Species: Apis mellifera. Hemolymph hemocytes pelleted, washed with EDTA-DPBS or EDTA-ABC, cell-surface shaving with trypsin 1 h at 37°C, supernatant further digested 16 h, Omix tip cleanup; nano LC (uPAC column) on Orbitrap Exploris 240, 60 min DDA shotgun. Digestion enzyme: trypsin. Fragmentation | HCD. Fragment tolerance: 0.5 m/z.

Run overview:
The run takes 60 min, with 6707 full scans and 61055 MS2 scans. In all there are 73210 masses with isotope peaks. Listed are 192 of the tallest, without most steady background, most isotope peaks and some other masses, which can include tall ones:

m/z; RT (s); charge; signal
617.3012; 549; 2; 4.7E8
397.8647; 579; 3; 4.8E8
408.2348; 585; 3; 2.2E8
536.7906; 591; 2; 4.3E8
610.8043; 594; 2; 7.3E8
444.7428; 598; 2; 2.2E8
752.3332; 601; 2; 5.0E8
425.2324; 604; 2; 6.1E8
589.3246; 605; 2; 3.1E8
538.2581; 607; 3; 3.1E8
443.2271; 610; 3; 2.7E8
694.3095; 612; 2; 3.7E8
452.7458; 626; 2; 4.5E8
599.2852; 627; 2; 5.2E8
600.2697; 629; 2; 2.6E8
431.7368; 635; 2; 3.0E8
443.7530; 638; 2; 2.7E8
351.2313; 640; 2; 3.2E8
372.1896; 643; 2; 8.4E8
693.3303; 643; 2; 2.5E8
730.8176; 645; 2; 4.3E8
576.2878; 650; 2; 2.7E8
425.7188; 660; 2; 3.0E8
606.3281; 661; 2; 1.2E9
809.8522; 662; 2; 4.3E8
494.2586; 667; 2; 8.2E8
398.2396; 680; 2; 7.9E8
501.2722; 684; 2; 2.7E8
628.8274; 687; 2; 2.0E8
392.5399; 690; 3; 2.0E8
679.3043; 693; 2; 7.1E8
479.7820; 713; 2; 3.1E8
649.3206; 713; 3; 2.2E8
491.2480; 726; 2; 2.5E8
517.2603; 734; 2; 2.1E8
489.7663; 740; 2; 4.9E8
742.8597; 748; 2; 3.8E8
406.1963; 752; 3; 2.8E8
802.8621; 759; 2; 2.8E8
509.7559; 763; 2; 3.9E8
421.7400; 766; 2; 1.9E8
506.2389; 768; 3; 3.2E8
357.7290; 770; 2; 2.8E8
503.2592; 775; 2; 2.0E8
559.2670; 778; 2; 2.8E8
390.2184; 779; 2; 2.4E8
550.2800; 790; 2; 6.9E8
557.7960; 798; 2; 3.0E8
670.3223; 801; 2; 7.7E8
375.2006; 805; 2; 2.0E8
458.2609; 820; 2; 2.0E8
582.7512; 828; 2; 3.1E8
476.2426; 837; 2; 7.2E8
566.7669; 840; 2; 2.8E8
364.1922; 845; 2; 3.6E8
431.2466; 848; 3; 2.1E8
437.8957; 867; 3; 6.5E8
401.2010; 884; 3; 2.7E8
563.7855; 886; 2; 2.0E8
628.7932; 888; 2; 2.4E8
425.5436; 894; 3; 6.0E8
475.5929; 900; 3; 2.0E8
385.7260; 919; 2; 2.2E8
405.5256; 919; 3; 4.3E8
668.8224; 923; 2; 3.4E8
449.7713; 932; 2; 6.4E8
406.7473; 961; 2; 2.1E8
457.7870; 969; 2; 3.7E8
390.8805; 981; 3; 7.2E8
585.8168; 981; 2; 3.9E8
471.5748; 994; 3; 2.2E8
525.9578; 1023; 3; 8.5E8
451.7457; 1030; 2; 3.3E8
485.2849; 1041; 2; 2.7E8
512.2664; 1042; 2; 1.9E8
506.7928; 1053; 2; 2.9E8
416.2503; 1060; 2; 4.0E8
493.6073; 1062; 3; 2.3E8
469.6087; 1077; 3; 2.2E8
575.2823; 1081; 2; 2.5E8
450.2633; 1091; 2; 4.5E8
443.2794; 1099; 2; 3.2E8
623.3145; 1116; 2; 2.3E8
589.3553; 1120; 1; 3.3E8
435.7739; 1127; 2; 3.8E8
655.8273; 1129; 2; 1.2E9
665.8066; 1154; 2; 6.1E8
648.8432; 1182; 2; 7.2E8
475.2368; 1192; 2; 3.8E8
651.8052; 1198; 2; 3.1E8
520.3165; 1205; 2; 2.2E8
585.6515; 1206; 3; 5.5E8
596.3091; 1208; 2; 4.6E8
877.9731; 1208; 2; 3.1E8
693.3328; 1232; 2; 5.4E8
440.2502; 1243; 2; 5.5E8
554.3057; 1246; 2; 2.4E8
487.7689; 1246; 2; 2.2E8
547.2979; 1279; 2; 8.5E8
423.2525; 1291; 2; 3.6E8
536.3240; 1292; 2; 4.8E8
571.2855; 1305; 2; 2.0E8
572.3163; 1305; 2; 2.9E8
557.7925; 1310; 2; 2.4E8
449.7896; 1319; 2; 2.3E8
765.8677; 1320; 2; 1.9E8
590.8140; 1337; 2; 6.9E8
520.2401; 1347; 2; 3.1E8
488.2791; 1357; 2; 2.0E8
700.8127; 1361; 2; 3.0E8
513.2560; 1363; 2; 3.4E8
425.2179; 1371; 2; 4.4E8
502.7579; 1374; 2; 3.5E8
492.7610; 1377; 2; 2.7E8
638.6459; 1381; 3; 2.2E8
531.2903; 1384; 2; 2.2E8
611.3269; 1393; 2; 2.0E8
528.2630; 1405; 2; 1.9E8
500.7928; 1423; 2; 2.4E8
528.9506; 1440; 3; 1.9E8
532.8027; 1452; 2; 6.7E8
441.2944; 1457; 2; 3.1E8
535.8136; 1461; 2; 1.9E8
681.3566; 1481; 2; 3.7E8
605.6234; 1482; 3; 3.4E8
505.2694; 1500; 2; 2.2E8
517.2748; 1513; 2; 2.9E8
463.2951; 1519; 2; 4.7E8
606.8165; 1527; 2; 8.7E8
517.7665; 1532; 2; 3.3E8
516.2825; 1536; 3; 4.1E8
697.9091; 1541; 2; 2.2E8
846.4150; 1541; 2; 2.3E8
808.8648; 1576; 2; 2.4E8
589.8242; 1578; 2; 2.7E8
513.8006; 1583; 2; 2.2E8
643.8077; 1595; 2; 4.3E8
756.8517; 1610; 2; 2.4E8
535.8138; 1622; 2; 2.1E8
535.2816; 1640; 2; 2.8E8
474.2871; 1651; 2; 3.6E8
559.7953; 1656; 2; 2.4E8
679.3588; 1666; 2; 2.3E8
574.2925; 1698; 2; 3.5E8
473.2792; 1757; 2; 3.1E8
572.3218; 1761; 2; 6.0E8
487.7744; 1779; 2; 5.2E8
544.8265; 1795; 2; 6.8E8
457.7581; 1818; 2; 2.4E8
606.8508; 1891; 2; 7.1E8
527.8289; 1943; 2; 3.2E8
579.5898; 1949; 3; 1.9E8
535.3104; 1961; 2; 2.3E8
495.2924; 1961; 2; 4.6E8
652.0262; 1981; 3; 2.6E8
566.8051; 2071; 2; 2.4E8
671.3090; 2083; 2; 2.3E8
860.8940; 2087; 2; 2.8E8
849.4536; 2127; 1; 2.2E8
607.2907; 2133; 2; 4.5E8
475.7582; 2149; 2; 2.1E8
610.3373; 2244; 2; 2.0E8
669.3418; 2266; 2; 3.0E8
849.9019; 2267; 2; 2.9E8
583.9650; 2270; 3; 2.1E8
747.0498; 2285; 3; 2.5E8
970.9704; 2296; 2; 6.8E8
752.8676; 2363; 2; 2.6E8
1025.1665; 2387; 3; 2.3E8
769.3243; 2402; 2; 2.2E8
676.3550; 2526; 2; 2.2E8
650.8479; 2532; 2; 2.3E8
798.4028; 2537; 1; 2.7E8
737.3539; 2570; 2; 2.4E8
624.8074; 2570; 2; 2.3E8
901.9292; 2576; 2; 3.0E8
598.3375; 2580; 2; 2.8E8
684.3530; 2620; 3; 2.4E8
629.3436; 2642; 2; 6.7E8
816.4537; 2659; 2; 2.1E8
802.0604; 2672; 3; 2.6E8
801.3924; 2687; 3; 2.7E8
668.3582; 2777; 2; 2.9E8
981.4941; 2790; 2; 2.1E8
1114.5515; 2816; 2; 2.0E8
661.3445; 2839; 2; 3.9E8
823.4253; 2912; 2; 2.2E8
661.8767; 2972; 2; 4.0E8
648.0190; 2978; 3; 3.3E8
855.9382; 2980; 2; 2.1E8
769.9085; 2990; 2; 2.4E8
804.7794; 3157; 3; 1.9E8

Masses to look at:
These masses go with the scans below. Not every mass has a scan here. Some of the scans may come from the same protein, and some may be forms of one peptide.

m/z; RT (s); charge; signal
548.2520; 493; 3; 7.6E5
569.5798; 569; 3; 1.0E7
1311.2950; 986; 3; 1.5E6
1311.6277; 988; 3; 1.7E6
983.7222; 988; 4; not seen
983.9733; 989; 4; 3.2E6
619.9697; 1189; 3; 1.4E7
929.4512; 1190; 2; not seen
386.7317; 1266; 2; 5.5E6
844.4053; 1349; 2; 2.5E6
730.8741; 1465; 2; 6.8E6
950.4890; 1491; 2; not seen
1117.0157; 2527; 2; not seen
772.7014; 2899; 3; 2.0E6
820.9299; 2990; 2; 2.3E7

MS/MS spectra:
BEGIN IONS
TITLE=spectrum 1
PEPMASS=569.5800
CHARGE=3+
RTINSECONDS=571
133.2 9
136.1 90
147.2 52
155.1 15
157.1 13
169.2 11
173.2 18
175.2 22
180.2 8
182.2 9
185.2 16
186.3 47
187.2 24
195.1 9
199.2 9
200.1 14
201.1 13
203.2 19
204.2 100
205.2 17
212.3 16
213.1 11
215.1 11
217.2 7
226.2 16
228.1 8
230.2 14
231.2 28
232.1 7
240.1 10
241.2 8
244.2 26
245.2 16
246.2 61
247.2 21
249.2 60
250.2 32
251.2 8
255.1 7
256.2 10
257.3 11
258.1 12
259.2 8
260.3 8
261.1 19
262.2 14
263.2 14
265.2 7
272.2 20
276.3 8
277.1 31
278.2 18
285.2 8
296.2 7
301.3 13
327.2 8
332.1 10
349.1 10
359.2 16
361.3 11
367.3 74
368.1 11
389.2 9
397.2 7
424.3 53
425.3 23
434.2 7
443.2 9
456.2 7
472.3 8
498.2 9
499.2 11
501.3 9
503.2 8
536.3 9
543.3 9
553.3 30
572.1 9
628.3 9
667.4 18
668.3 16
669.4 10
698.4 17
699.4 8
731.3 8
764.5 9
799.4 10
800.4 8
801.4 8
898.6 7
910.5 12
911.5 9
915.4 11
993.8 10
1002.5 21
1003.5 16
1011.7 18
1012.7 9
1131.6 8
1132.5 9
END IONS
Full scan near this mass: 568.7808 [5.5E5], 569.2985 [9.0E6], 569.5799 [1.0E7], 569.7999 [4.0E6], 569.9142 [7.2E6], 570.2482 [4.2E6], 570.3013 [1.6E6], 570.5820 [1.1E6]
Assigned peaks: y(1)-H2O (157.1), y(1) (175.2), y(2)-H2O (228.1), y(2) (246.2), a(2) (249.2), b(2) (277.1), y(3) (361.3), b(8)(2+) (397.2), y(4) (498.2), y(9)(2+) (501.3), y(6) (698.4), y(6) 13C (699.4), b(14)(2+) (731.3), y(7) (799.4)
Call: FEAGATESDTAEHDAR - fairly high, 90%

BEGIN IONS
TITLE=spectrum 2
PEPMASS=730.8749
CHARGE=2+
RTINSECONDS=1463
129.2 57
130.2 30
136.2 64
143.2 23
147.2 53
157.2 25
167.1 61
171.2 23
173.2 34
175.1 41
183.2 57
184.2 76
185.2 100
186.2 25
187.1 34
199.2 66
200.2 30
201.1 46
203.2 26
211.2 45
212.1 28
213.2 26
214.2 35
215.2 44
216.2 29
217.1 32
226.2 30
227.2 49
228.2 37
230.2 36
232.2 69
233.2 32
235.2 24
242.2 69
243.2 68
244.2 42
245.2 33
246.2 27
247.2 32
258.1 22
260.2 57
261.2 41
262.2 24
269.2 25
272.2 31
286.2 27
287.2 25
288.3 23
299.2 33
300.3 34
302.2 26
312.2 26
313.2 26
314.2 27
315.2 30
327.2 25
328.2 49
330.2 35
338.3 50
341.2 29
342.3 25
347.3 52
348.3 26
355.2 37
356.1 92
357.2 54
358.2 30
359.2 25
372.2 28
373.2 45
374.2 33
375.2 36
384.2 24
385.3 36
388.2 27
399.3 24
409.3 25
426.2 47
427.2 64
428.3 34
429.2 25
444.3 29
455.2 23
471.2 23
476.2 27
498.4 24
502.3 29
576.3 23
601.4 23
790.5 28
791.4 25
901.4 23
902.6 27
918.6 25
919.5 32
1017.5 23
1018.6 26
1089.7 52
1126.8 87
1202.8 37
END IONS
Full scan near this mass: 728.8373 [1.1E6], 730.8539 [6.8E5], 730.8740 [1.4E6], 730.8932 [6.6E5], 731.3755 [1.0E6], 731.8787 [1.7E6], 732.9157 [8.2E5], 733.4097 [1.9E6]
Assigned peaks: y(1) (147.2), a(2) (232.2), y(2)-H2O or b(2)-H2O (242.2), b(2) or y(2) (260.2), y(3) (347.3), b(3)-H2O (355.2), b(3) (373.2), b(4)-H2O (426.2), b(4)-NH3 (427.2), b(4) (444.3), y(4) (476.2), y(11)(2+) (601.4), y(7) (790.5), y(8) (918.6), y(9) (1017.5)
Call: QMIAVQNEAESLK - fairly high, 95%

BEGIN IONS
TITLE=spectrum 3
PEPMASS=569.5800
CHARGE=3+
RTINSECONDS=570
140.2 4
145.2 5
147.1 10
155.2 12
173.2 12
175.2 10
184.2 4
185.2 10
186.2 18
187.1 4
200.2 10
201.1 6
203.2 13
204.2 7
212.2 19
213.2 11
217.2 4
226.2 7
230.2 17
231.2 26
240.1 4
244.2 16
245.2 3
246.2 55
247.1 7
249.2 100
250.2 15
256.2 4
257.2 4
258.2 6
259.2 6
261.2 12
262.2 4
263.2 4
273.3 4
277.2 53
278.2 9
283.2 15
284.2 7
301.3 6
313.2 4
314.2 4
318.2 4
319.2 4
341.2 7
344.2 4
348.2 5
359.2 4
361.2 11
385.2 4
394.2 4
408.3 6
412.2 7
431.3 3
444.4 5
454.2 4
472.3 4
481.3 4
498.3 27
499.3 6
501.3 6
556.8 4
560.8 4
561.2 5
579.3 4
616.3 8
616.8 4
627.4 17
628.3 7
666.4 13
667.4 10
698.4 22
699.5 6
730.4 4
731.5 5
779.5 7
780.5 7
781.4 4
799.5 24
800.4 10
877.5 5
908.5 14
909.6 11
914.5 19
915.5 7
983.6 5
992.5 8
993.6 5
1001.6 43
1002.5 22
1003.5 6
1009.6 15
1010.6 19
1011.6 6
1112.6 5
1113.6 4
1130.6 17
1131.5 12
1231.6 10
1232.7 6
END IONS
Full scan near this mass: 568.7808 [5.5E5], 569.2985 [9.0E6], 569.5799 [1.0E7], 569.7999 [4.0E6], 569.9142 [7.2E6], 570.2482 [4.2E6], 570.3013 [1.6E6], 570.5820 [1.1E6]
Same precursor as scan 1 and at about the same time. Recurring here: scan 1's b(14)(2+), y(1), y(2), y(3), y(4), y(6), y(7) and y(9)(2+).
Assigned peaks: y(1) (175.2), b(4)(2+) (203.2), y(2) (246.2), a(2) (249.2), b(2) (277.2), y(3)-NH3 (344.2), b(3) (348.2), y(3) (361.2), y(4)-NH3 (481.3), y(4) (498.3), y(4) 13C (499.3), y(9)(2+) (501.3), y(11)(2+) (616.3), y(5) (627.4), y(5) 13C (628.3), y(6) (698.4), y(6) 13C (699.5), b(14)(2+) (731.5), y(7) (799.5), y(7) 13C (800.4), b(9) (908.5), b(9) 13C (909.6), y(8) (914.5), y(8) 13C (915.5), y(9) (1001.6), y(9) 13C (1002.5), b(10) (1009.6), y(10)-H2O (1112.6), y(10)-H2O 13C (1113.6), y(10) (1130.6), y(10) 13C (1131.5), y(11) (1231.6), y(11) 13C (1232.7)
Call: FEAGATESDTAEHDAR - high, 99%

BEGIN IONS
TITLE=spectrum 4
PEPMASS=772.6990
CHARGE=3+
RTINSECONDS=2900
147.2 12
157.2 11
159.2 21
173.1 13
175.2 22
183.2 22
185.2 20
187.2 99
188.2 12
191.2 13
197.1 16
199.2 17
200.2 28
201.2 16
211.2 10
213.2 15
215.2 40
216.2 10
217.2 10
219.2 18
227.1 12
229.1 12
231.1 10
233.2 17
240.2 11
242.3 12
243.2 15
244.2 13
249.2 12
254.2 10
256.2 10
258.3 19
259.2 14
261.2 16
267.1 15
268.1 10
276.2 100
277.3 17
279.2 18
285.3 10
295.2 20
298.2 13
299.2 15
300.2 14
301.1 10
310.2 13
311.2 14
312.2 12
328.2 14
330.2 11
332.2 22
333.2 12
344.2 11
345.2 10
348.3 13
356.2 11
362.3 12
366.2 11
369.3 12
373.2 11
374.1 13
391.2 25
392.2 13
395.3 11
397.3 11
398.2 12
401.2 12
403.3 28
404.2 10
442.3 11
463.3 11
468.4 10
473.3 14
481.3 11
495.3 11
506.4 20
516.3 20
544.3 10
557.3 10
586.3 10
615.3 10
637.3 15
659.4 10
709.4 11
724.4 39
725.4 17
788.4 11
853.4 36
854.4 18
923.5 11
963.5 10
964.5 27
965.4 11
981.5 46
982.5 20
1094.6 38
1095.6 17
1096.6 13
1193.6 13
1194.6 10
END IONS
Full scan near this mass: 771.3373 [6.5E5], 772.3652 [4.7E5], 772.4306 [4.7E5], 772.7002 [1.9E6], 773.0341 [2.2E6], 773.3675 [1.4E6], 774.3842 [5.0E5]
Assigned peaks: y(1)-H2O (157.2), y(1) (175.2), a(2) (187.2), b(2) (215.2), y(2)-H2O (258.3), y(2) (276.2), b(3) (362.3), y(3)-H2O (373.2), y(3) (391.2), b(5) or y(4) (506.4), y(5) (637.3), y(6) (724.4), y(6) 13C (725.4), y(7) (853.4), y(7) 13C (854.4), b(10) (923.5), y(8) (981.5), y(8) 13C (982.5), y(9) (1094.6), y(9) 13C (1095.6), y(10) (1193.6), y(10) 13C (1194.6)
Call: TIFGSSSSGVAQVIQESMDDTR picked at isotope +1 - high, 99%

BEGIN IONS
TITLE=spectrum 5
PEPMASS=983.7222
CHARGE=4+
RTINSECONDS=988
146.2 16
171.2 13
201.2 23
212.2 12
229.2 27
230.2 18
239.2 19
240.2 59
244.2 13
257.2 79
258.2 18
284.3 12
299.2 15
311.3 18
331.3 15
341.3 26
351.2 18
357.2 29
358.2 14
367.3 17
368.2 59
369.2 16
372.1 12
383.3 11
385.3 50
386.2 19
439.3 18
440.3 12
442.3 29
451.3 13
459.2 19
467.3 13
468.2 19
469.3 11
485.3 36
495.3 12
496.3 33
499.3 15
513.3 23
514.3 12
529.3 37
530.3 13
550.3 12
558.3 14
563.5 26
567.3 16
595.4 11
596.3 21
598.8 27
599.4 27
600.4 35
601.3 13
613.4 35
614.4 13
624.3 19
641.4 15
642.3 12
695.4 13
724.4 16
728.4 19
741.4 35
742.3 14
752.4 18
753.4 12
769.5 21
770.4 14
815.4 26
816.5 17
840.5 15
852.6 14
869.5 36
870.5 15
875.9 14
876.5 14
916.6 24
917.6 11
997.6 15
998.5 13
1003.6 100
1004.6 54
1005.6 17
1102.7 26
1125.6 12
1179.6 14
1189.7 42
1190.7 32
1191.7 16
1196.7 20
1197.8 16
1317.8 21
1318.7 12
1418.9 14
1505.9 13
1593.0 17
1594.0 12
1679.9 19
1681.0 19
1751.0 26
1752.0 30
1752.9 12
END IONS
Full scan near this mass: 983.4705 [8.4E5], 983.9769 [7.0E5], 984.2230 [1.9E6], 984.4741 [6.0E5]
Assigned peaks: y(3)(2+) (171.2), a(2) (201.2), b(2) (229.2), y(2) (284.3), y(3) (341.3), b(3) (357.2), y(4) (442.3), b(4)-H2O (467.3), b(4)-NH3 (468.2), b(4) (485.3), y(5) (529.3), y(5) 13C (530.3), b(5)-H2O or y(12)(2+) (595.4), b(5)-NH3 (596.3), y(6) (600.4), y(6) 13C (601.3), b(5) (613.4), b(5) 13C (614.4), b(6)-NH3 (724.4), y(7) (728.4), b(6) (741.4), b(6) 13C (742.3), y(8) (815.4), y(8) 13C (816.5), y(17)(2+) or y(25)-H2O(3+) (840.5), b(7) (869.5), b(7) 13C (870.5), y(18)(2+) (875.9), y(9) (916.6), y(9) 13C (917.6), b(8) (997.6), y(10) (1003.6), y(10) 13C (1004.6), y(11) (1102.7), b(9) (1125.6), b(10)-NH3 (1179.6), y(12) (1189.7), y(12) 13C (1190.7), b(10) (1196.7), b(10) 13C (1197.8), y(13) (1317.8), y(14) (1418.9), y(15) (1505.9), y(17) (1679.9), y(17) 13C (1681.0), y(18) (1751.0), y(18) 13C (1752.0)
Call: VEQQQQQQQAVVSDQQQTVASSSTQSVSTSQASTGHK picked at isotope +1 - high, 99%

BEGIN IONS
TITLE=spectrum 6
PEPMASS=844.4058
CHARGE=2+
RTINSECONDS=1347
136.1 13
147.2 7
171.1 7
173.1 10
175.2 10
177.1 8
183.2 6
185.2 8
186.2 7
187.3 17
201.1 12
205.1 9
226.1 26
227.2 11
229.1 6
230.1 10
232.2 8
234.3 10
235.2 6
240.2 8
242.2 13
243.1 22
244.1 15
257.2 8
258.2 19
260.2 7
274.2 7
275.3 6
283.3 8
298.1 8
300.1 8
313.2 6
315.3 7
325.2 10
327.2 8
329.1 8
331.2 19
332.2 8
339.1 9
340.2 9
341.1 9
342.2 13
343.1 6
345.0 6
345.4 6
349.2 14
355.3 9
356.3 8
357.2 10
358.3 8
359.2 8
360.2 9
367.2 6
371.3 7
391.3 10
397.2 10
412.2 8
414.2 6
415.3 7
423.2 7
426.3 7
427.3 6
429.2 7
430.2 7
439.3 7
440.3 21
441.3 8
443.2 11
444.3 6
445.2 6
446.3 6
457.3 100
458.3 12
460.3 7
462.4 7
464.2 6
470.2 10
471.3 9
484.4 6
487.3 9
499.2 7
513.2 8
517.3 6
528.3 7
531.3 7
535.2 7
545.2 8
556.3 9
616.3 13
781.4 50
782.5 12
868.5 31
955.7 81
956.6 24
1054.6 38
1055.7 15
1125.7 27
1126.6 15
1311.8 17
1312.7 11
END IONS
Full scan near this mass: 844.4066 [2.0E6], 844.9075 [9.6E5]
Assigned peaks: b(2) (173.1), y(1) (175.2), b(3) (230.1), y(2) (232.2), y(3)-H2O (342.2), a(4) (349.2), y(3) (360.2), y(4)-H2O (439.3), y(4)-NH3 (440.3), y(4)-NH3 13C (441.3), y(4) (457.3), y(4) 13C (458.3), a(6) (535.2), b(6)-H2O (545.2), y(5) (556.3), b(7)-H2O (616.3), y(7) (781.4), y(7) 13C (782.5), y(8) (868.5), y(9) (955.7), y(9) 13C (956.6), y(10) (1054.6), y(10) 13C (1055.7), y(11) (1125.7), y(11) 13C (1126.6), y(13) (1311.8), y(13) 13C (1312.7)
Call: GDGFGEAVSSPQVPQGR - high, 99%

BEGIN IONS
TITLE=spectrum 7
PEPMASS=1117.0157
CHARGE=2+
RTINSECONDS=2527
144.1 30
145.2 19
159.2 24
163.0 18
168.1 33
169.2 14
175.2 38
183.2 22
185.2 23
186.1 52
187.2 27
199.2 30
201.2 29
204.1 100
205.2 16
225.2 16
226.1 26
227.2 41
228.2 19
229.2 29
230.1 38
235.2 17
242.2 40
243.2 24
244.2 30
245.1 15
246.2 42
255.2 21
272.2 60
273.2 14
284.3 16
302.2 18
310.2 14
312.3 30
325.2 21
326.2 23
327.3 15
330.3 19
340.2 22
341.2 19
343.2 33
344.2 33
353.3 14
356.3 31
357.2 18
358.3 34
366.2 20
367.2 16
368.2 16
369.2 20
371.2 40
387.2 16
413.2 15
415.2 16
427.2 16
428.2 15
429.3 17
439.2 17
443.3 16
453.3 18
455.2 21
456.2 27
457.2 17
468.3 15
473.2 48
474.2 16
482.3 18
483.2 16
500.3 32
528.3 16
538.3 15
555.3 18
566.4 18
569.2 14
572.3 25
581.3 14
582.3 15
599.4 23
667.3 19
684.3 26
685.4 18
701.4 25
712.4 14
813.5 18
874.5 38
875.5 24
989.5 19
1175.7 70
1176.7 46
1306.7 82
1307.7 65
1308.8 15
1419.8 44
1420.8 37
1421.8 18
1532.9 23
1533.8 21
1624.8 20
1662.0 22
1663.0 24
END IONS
Assigned peaks: y(1) (175.2), b(2) (230.1), y(2)-NH3 (255.2), y(2) (272.2), b(3)-H2O (326.2), y(3)-H2O (353.3), y(3) (371.2), b(4)-H2O (455.2), b(4)-NH3 (456.2), b(4) (473.2), b(4) 13C (474.2), y(4)-H2O (482.3), y(4) (500.3), b(5)-NH3 (555.3), b(5) (572.3), y(5) (599.4), b(6)-NH3 (684.3), b(6) or y(13)-H2O(2+) (701.4), y(8) (874.5), y(8) 13C (875.5), y(9) (989.5), y(11) (1175.7), y(11) 13C (1176.7), y(12) (1306.7), y(12) 13C (1307.7), y(13) (1419.8), y(13) 13C (1420.8), y(14) (1532.9), y(14) 13C (1533.8)
Call: DNNEVEIIMGEDSTSVEVPR - high, 99%

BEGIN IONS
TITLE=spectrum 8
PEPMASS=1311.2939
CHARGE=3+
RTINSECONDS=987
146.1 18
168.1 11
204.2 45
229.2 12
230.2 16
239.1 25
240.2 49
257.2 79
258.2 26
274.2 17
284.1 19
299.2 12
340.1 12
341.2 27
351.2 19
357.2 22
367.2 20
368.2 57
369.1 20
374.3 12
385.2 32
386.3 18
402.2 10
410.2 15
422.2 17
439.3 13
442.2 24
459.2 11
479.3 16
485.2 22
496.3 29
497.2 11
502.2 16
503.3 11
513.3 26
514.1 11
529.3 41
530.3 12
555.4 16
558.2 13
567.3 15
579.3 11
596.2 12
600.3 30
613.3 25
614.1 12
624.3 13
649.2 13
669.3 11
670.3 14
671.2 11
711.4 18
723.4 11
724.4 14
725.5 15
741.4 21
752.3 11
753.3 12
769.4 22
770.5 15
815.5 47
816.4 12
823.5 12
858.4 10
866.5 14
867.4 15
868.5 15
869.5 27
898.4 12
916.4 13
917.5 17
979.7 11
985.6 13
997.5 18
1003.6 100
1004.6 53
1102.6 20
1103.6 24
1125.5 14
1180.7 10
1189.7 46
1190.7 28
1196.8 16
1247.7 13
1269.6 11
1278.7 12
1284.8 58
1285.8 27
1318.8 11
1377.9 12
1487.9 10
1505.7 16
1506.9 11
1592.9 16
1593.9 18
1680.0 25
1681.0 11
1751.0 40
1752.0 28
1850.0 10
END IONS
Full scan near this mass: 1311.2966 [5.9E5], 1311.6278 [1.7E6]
Assigned peaks: b(2) (229.2), y(2) (284.1), y(3) (341.2), b(3) (357.2), y(4) (442.2), b(4) (485.2), y(5) (529.3), y(5) 13C (530.3), y(6) (600.3), b(5) (613.3), y(7)-NH3 (711.4), b(6)-H2O (723.4), b(6)-NH3 (724.4), b(6) (741.4), y(8) (815.5), y(8) 13C (816.4), b(7) (869.5), y(10)-H2O (985.6), b(8) (997.5), y(10) (1003.6), y(10) 13C (1004.6), y(11) (1102.6), b(9) (1125.5), y(12) (1189.7), y(12) 13C (1190.7), b(10) (1196.8), b(11)-NH3 (1278.7), y(26)(2+) (1318.8), y(15) (1505.7), y(15) 13C (1506.9), y(16) (1592.9), y(17) (1680.0), y(17) 13C (1681.0), y(18) (1751.0), y(18) 13C (1752.0), y(19) (1850.0)
Call: VEQQQQQQQAVVSDQQQTVASSSTQSVSTSQASTGHK picked at isotope +1 - high, 98%

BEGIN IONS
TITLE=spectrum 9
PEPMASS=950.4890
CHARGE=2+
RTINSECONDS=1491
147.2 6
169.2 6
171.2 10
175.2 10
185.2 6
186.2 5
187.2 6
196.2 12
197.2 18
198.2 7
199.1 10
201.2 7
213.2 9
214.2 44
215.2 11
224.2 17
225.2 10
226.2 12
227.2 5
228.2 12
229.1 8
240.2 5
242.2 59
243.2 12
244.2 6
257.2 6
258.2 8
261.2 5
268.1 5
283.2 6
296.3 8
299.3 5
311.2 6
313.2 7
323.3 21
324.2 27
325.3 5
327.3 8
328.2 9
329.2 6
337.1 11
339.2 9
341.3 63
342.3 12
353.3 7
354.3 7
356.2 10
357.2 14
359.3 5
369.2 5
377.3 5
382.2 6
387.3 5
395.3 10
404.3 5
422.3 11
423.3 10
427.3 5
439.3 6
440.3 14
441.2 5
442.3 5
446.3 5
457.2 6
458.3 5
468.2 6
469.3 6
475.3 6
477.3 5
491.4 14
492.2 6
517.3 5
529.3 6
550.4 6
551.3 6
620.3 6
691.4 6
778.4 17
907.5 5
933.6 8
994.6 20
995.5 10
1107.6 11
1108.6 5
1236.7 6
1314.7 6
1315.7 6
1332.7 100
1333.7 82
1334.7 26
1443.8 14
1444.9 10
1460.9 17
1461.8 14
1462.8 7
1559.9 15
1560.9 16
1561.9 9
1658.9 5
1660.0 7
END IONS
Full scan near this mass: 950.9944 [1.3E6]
Assigned peaks: y(1) (175.2), a(2) (214.2), b(2)-H2O (224.2), b(2) (242.2), a(3) (313.2), b(3)-H2O (323.3), b(3)-NH3 (324.2), b(3) (341.3), y(3)-NH3 (387.3), y(3) (404.3), b(4)-H2O (422.3), b(4) (440.3), b(4) 13C (441.2), y(4) (491.4), b(5)-H2O (550.4), y(5) (620.3), y(6) (691.4), y(7) (778.4), y(8) (907.5), y(9) (994.6), y(9) 13C (995.5), y(10) (1107.6), y(10) 13C (1108.6), y(12)-H2O (1314.7), y(12)-NH3 (1315.7), y(12) (1332.7), y(12) 13C (1333.7), y(13)-NH3 (1443.8), y(13)-NH3 13C (1444.9), y(13) (1460.9), y(13) 13C (1461.8), y(14) (1559.9), y(14) 13C (1560.9), y(15) (1658.9)
Call: QLVVQPQLSESAESTQR - high, 99%

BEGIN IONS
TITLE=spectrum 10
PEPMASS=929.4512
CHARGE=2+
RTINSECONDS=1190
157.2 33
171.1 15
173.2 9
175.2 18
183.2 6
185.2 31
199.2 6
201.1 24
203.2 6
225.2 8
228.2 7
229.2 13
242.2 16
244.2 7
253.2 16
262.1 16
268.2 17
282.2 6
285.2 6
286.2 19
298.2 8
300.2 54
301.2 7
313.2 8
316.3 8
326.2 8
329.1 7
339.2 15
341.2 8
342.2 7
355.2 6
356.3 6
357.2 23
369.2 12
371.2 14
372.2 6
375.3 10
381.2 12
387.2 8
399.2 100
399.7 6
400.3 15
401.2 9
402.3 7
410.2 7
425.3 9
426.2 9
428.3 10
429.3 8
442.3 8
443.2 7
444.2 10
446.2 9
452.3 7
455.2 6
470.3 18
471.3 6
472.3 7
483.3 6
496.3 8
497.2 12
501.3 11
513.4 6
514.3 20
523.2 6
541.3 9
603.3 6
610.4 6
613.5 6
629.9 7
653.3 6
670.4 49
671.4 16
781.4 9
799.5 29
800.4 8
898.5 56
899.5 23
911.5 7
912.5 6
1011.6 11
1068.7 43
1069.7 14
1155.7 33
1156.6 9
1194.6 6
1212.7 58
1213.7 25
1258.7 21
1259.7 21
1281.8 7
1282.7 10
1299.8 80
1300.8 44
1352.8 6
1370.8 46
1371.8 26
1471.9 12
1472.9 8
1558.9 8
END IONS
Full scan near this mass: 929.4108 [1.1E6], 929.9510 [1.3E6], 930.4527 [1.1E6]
Assigned peaks: a(2) (157.2), y(1) (175.2), b(2) (185.2), y(2)-H2O (244.2), y(2) (262.1), b(3)-H2O (282.2), b(3) (300.2), b(4)-H2O (369.2), y(3)-H2O (381.2), b(4) (387.2), y(3) (399.2), b(5)-H2O (470.3), y(4)-H2O (496.3), y(4)-NH3 or y(9)-H2O(2+) (497.2), y(4) (514.3), b(6)-H2O (541.3), y(5) (613.5), y(6)-NH3 (653.3), y(6) (670.4), y(6) 13C (671.4), y(7)-H2O (781.4), y(7) (799.5), y(7) 13C (800.4), y(8) (898.5), y(8) 13C (899.5), y(9) (1011.6), y(10) (1068.7), y(10) 13C (1069.7), y(11) (1155.7), y(11) 13C (1156.6), y(12)-H2O (1194.6), y(12) (1212.7), y(12) 13C (1213.7), y(13)-H2O (1281.8), y(13)-NH3 (1282.7), y(13) (1299.8), y(13) 13C (1300.8), y(14)-H2O (1352.8), y(14) (1370.8), y(14) 13C (1371.8), y(15) (1471.9), y(15) 13C (1472.9), y(16) (1558.9)
Call: ALDSTASGSGIVEGVDHSR - high, 99%

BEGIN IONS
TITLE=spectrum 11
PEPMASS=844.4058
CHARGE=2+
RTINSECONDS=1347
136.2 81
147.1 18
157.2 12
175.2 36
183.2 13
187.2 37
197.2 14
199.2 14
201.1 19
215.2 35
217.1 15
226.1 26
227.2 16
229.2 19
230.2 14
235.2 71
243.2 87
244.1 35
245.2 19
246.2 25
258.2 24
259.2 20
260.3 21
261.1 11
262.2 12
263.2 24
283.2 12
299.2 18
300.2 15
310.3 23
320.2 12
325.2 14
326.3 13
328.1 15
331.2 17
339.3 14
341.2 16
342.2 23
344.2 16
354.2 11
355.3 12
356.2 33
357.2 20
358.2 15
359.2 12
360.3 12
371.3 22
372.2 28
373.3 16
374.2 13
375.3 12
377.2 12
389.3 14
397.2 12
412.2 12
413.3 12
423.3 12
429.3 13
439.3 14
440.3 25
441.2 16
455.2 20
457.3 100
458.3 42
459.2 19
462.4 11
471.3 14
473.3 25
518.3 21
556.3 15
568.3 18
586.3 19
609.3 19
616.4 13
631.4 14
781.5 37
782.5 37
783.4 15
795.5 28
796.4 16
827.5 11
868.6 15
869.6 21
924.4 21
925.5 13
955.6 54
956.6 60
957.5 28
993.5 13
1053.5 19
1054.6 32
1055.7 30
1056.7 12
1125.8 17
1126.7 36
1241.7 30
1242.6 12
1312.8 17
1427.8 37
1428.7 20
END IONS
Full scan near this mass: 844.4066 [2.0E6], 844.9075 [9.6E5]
The same precursor as scan 6 and at about the same time. The peaks in common include that scan's y(3), y(4), y(5), y(7), y(8), y(9), y(10) and y(11).
Assigned peaks: y(1)-H2O (157.2), y(1) (175.2), y(2)-NH3 (215.2), y(3)-H2O (342.2), y(3) (360.3), b(4) (377.2), y(4)-H2O (439.3), y(4) (457.3), y(4) 13C (458.3), y(5) (556.3), y(7) (781.5), y(8) (868.6), y(9) (955.6), y(10) (1054.6), y(11) (1125.8)
Call: GDGFGEAVSSPQVPQGR - fairly high, 90%

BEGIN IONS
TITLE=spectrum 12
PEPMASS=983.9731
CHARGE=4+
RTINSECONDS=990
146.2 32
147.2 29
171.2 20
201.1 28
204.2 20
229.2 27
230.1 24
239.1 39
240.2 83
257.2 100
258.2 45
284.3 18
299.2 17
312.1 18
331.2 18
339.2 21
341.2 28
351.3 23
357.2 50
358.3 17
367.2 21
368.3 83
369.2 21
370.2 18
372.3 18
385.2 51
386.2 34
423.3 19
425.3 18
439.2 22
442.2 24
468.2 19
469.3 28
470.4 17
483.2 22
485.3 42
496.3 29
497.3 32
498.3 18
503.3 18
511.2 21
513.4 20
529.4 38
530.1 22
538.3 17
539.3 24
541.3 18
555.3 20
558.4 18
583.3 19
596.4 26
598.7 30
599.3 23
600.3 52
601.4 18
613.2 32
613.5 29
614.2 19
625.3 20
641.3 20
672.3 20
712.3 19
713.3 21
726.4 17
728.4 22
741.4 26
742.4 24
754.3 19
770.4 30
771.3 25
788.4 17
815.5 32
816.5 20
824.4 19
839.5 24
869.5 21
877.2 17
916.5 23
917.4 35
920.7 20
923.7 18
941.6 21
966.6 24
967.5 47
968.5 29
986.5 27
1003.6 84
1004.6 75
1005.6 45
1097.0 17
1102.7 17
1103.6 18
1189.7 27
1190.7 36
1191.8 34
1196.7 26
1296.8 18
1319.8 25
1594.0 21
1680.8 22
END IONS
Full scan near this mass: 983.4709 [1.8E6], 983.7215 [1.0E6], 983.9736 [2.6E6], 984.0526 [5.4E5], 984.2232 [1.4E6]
Assigned peaks: y(3)(2+) (171.2), a(2) (201.1), b(2) (229.2), y(2) (284.3), b(3)-H2O (339.2), y(3) (341.2), b(3) (357.2), b(3) 13C (358.3), y(4)-NH3 (425.3), y(4) (442.2), b(4)-NH3 (468.2), b(4) (485.3), y(5) (529.4), y(6)-NH3 (583.3), b(5)-NH3 (596.4), y(6) (600.3), y(6) 13C (601.4), b(5) (613.2), y(7) (728.4), b(6) (741.4), y(8) (815.5), y(8) 13C (816.5), b(7) (869.5), y(9) (916.5), y(10)-NH3 (986.5), y(10) (1003.6), y(11) (1102.7), y(12) (1189.7), b(10) (1196.7)
Call: VEQQQQQQQAVVSDQQQTVASSSTQSVSTSQASTGHK picked at isotope +2 - fairly high, 95%

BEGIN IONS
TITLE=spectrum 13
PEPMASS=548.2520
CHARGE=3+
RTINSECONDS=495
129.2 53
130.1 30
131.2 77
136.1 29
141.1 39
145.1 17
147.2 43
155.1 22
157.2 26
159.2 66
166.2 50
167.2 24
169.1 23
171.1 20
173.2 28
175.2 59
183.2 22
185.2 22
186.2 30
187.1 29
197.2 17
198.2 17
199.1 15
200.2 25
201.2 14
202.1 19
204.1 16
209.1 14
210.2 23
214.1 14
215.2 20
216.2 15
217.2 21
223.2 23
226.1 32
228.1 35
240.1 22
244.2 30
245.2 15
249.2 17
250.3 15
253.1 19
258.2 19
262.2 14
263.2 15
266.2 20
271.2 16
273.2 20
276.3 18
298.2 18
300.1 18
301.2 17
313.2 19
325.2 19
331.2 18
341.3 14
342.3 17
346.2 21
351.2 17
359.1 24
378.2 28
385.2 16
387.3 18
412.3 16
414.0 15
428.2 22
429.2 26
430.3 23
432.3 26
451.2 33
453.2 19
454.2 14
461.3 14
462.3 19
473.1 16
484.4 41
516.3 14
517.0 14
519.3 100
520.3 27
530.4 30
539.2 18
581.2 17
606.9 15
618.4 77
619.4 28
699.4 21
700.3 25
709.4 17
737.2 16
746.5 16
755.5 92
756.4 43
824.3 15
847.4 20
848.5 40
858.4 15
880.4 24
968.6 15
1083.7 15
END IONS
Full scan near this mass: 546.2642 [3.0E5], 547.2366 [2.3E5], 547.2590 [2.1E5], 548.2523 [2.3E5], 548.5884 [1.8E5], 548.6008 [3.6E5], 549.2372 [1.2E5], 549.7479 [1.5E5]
Assigned peaks: a(2) (131.2), b(2)-H2O (141.1), y(1)-H2O (157.2), b(2) (159.2), y(1) (175.2), b(3)-H2O (228.1), y(3) (432.3), y(4) (519.3), y(4) 13C (520.3), y(5) (618.4), y(5) 13C (619.4), y(12)(2+) (699.4), y(6) (755.5), y(6) 13C (756.4), y(8) (968.6), y(9) (1083.7)
Call: GTSANEDNVHVSQER - high, 99%

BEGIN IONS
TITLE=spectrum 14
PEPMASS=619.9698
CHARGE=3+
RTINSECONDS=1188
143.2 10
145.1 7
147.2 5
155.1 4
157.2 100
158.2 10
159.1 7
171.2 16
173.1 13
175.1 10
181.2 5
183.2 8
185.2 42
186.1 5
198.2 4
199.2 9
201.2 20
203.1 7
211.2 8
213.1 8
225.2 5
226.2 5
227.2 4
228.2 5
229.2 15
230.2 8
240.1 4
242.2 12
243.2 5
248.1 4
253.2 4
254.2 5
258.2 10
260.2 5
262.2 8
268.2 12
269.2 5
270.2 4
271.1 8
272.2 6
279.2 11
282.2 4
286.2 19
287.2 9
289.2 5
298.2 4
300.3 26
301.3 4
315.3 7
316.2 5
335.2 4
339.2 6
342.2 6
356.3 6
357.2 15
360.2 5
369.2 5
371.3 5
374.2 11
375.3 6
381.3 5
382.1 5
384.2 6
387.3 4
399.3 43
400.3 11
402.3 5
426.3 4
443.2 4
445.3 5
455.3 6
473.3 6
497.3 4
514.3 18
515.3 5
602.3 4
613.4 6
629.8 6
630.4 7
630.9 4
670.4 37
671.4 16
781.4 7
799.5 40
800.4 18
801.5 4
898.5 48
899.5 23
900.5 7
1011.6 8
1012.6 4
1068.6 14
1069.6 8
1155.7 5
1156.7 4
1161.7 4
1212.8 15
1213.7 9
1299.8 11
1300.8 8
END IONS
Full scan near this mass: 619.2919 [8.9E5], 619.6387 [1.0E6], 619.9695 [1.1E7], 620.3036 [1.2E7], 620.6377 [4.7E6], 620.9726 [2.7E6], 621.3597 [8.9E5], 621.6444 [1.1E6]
The same neutral mass as scan 10, in a different charge state and at about the same time. The peaks in common include scan 10's y(6), y(7), y(8), y(9), y(10), y(11), y(12) and y(13).
Assigned peaks: a(2) (157.2), y(1) (175.1), b(2) (185.2), y(2) (262.2), b(3) (300.3), y(10)(3+) (357.2), b(4)-H2O (369.2), y(3)-H2O (381.3), b(4) (387.3), y(3) (399.3), y(3) 13C (400.3), y(4) (514.3), y(4) 13C (515.3), y(5) (613.4), y(6) (670.4), y(6) 13C (671.4), y(7)-H2O (781.4), y(7) (799.5), y(7) 13C (800.4), y(8) (898.5), y(8) 13C (899.5), y(9) (1011.6), y(9) 13C (1012.6), y(10) (1068.6), y(10) 13C (1069.6), y(11) (1155.7), y(11) 13C (1156.7), y(12) (1212.8), y(12) 13C (1213.7), y(13) (1299.8), y(13) 13C (1300.8)
Call: ALDSTASGSGIVEGVDHSR - high, 99%

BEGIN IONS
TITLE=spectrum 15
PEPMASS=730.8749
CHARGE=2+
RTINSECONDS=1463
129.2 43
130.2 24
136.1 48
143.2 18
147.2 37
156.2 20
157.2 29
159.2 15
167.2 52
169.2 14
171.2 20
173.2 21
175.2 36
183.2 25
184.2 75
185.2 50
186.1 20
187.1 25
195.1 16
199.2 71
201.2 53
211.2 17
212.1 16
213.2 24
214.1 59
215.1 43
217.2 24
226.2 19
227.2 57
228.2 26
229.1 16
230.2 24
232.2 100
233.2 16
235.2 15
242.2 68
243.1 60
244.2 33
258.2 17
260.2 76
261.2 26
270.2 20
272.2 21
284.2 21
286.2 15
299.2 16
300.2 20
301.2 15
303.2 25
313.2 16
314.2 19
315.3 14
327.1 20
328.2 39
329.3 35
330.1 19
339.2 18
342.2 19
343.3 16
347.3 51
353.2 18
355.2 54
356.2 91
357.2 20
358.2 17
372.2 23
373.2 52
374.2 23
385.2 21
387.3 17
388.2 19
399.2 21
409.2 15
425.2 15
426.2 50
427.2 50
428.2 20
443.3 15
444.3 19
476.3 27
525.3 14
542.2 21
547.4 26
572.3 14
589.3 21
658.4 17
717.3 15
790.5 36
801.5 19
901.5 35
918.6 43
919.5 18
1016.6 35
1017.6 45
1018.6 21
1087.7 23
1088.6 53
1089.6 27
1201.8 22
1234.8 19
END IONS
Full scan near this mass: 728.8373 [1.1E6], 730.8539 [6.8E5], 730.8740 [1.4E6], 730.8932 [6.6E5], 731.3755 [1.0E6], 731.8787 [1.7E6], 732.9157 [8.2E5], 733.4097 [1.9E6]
Same precursor as scan 2 and at about the same time. The peaks in common include scan 2's b(3), b(4), y(1), y(3), y(4), y(7), y(8) and y(9).
Assigned peaks: y(1)-H2O (129.2), y(1) (147.2), a(2) (232.2), b(2)-H2O or y(2)-H2O (242.2), b(2) or y(2) (260.2), y(3) (347.3), b(3)-H2O (355.2), b(3)-NH3 (356.2), b(3)-NH3 13C (357.2), b(3) (373.2), b(4)-H2O (426.2), b(4)-NH3 (427.2), b(4)-NH3 13C (428.2), b(4) (444.3), y(4) (476.3), b(5)-H2O (525.3), y(5) (547.4), y(7) (790.5), y(8) (918.6), y(8) 13C (919.5), y(9) (1017.6), y(9) 13C (1018.6), y(10) (1088.6), y(10) 13C (1089.6), y(11) (1201.8)
Call: QMIAVQNEAESLK - high, 99%

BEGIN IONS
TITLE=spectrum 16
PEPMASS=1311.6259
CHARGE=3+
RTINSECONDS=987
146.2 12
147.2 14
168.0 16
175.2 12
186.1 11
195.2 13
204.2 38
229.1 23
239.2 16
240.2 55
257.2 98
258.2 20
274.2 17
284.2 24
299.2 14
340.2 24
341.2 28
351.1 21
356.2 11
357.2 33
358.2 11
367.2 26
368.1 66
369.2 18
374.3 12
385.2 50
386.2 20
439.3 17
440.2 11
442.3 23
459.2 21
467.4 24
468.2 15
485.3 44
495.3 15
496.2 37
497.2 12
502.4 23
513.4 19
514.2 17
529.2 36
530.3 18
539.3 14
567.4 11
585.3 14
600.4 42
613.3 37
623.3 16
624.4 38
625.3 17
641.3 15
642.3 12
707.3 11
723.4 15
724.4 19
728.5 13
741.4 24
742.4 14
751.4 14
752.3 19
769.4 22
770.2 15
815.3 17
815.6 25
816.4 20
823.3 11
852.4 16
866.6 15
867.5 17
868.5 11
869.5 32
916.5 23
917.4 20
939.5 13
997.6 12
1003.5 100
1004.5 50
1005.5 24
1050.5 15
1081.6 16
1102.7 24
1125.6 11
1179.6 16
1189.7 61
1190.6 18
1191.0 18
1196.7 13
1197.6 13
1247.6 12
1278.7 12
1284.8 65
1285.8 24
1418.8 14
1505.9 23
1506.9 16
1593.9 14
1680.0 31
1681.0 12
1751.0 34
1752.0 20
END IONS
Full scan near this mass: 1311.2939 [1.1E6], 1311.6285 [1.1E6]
Assigned peaks: y(1) (147.2), b(2) (229.1), y(2) (284.2), b(3)-NH3 (340.2), y(3) (341.2), b(3) (357.2), b(3) 13C (358.2), y(4) (442.3), b(4)-H2O (467.4), b(4) (485.3), y(10)(2+) (502.4), y(5) (529.2), y(6) (600.4), b(5) (613.3), b(6)-H2O (723.4), b(6)-NH3 (724.4), y(7) (728.5), b(6) (741.4), b(6) 13C (742.4), y(8) (815.6), b(7)-NH3 (852.4), b(7) (869.5), y(9) (916.5), b(8) (997.6), y(10) (1003.5), y(10) 13C (1004.5), y(11) (1102.7), b(9) (1125.6), b(10)-NH3 (1179.6), y(12) (1189.7), y(12) 13C (1190.6), b(10) (1196.7), b(11)-NH3 (1278.7), y(14) (1418.8), y(15) (1505.9), y(15) 13C (1506.9), y(17) (1680.0), y(17) 13C (1681.0), y(18) (1751.0), y(18) 13C (1752.0)
Call: VEQQQQQQQAVVSDQQQTVASSSTQSVSTSQASTGHK picked at isotope +2 - medium, 75%; else VEQQQQQQQAVVSDQQQ[Deamidated]TVASSSTQSVSTSQASTGHK picked at isotope +1 - very low, 5%; else VEQQQQQQQAVVSDQQ[Deamidated]QTVASSSTQSVSTSQASTGHK picked at isotope +1 - very low, 5%; else VEQQQQQQQAVVSDQ[Deamidated]QQTVASSSTQSVSTSQASTGHK picked at isotope +1 - very low, 5%

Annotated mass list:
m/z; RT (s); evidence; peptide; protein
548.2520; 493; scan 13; GTSANEDNVHVSQER; Nucleoprotein TPR (A0A7M7GU02)
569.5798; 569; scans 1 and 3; FEAGATESDTAEHDAR; Nucleoprotein TPR (A0A7M7GU02)
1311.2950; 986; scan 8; VEQQQQQQQAVVSDQQQTVASSSTQSVSTSQASTGHK picked at isotope +1; Nucleoprotein TPR (A0A7M7GU02)
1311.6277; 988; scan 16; VEQQQQQQQAVVSDQQQTVASSSTQSVSTSQASTGHK picked at isotope +2 (uncertain); Nucleoprotein TPR (A0A7M7GU02)
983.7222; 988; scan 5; VEQQQQQQQAVVSDQQQTVASSSTQSVSTSQASTGHK picked at isotope +1; Nucleoprotein TPR (A0A7M7GU02)
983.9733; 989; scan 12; VEQQQQQQQAVVSDQQQTVASSSTQSVSTSQASTGHK picked at isotope +2; Nucleoprotein TPR (A0A7M7GU02)
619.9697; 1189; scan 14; ALDSTASGSGIVEGVDHSR; Nucleoprotein TPR (A0A7M7GU02)
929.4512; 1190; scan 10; ALDSTASGSGIVEGVDHSR; Nucleoprotein TPR (A0A7M7GU02)
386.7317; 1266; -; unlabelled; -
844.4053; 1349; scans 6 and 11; GDGFGEAVSSPQVPQGR; Nucleoprotein TPR (A0A7M7GU02)
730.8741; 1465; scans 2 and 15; QMIAVQNEAESLK; Nucleoprotein TPR (A0A7M7GU02)
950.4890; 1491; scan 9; QLVVQPQLSESAESTQR; Nucleoprotein TPR (A0A7M7GU02)
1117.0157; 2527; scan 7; DNNEVEIIMGEDSTSVEVPR; Nucleoprotein TPR (A0A7M7GU02)
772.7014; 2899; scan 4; TIFGSSSSGVAQVIQESMDDTR picked at isotope +1; Nucleoprotein TPR (A0A7M7GU02)
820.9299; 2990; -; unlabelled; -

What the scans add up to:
- Scans 1, 2, 3, 4, 5, 6, 7, 8, 9, 10, 11, 12, 13, 14, 15 and 16: 9 peptides of Nucleoprotein TPR (LOC412508, A0A7M7GU02). These scans cover residues 1511-1525, 1554-1566, 1615-1630, 1772-1788, 1823-1859, 1863-1881, 1976-1995, 2074-2090 and 2118-2139 of its 2378 residues.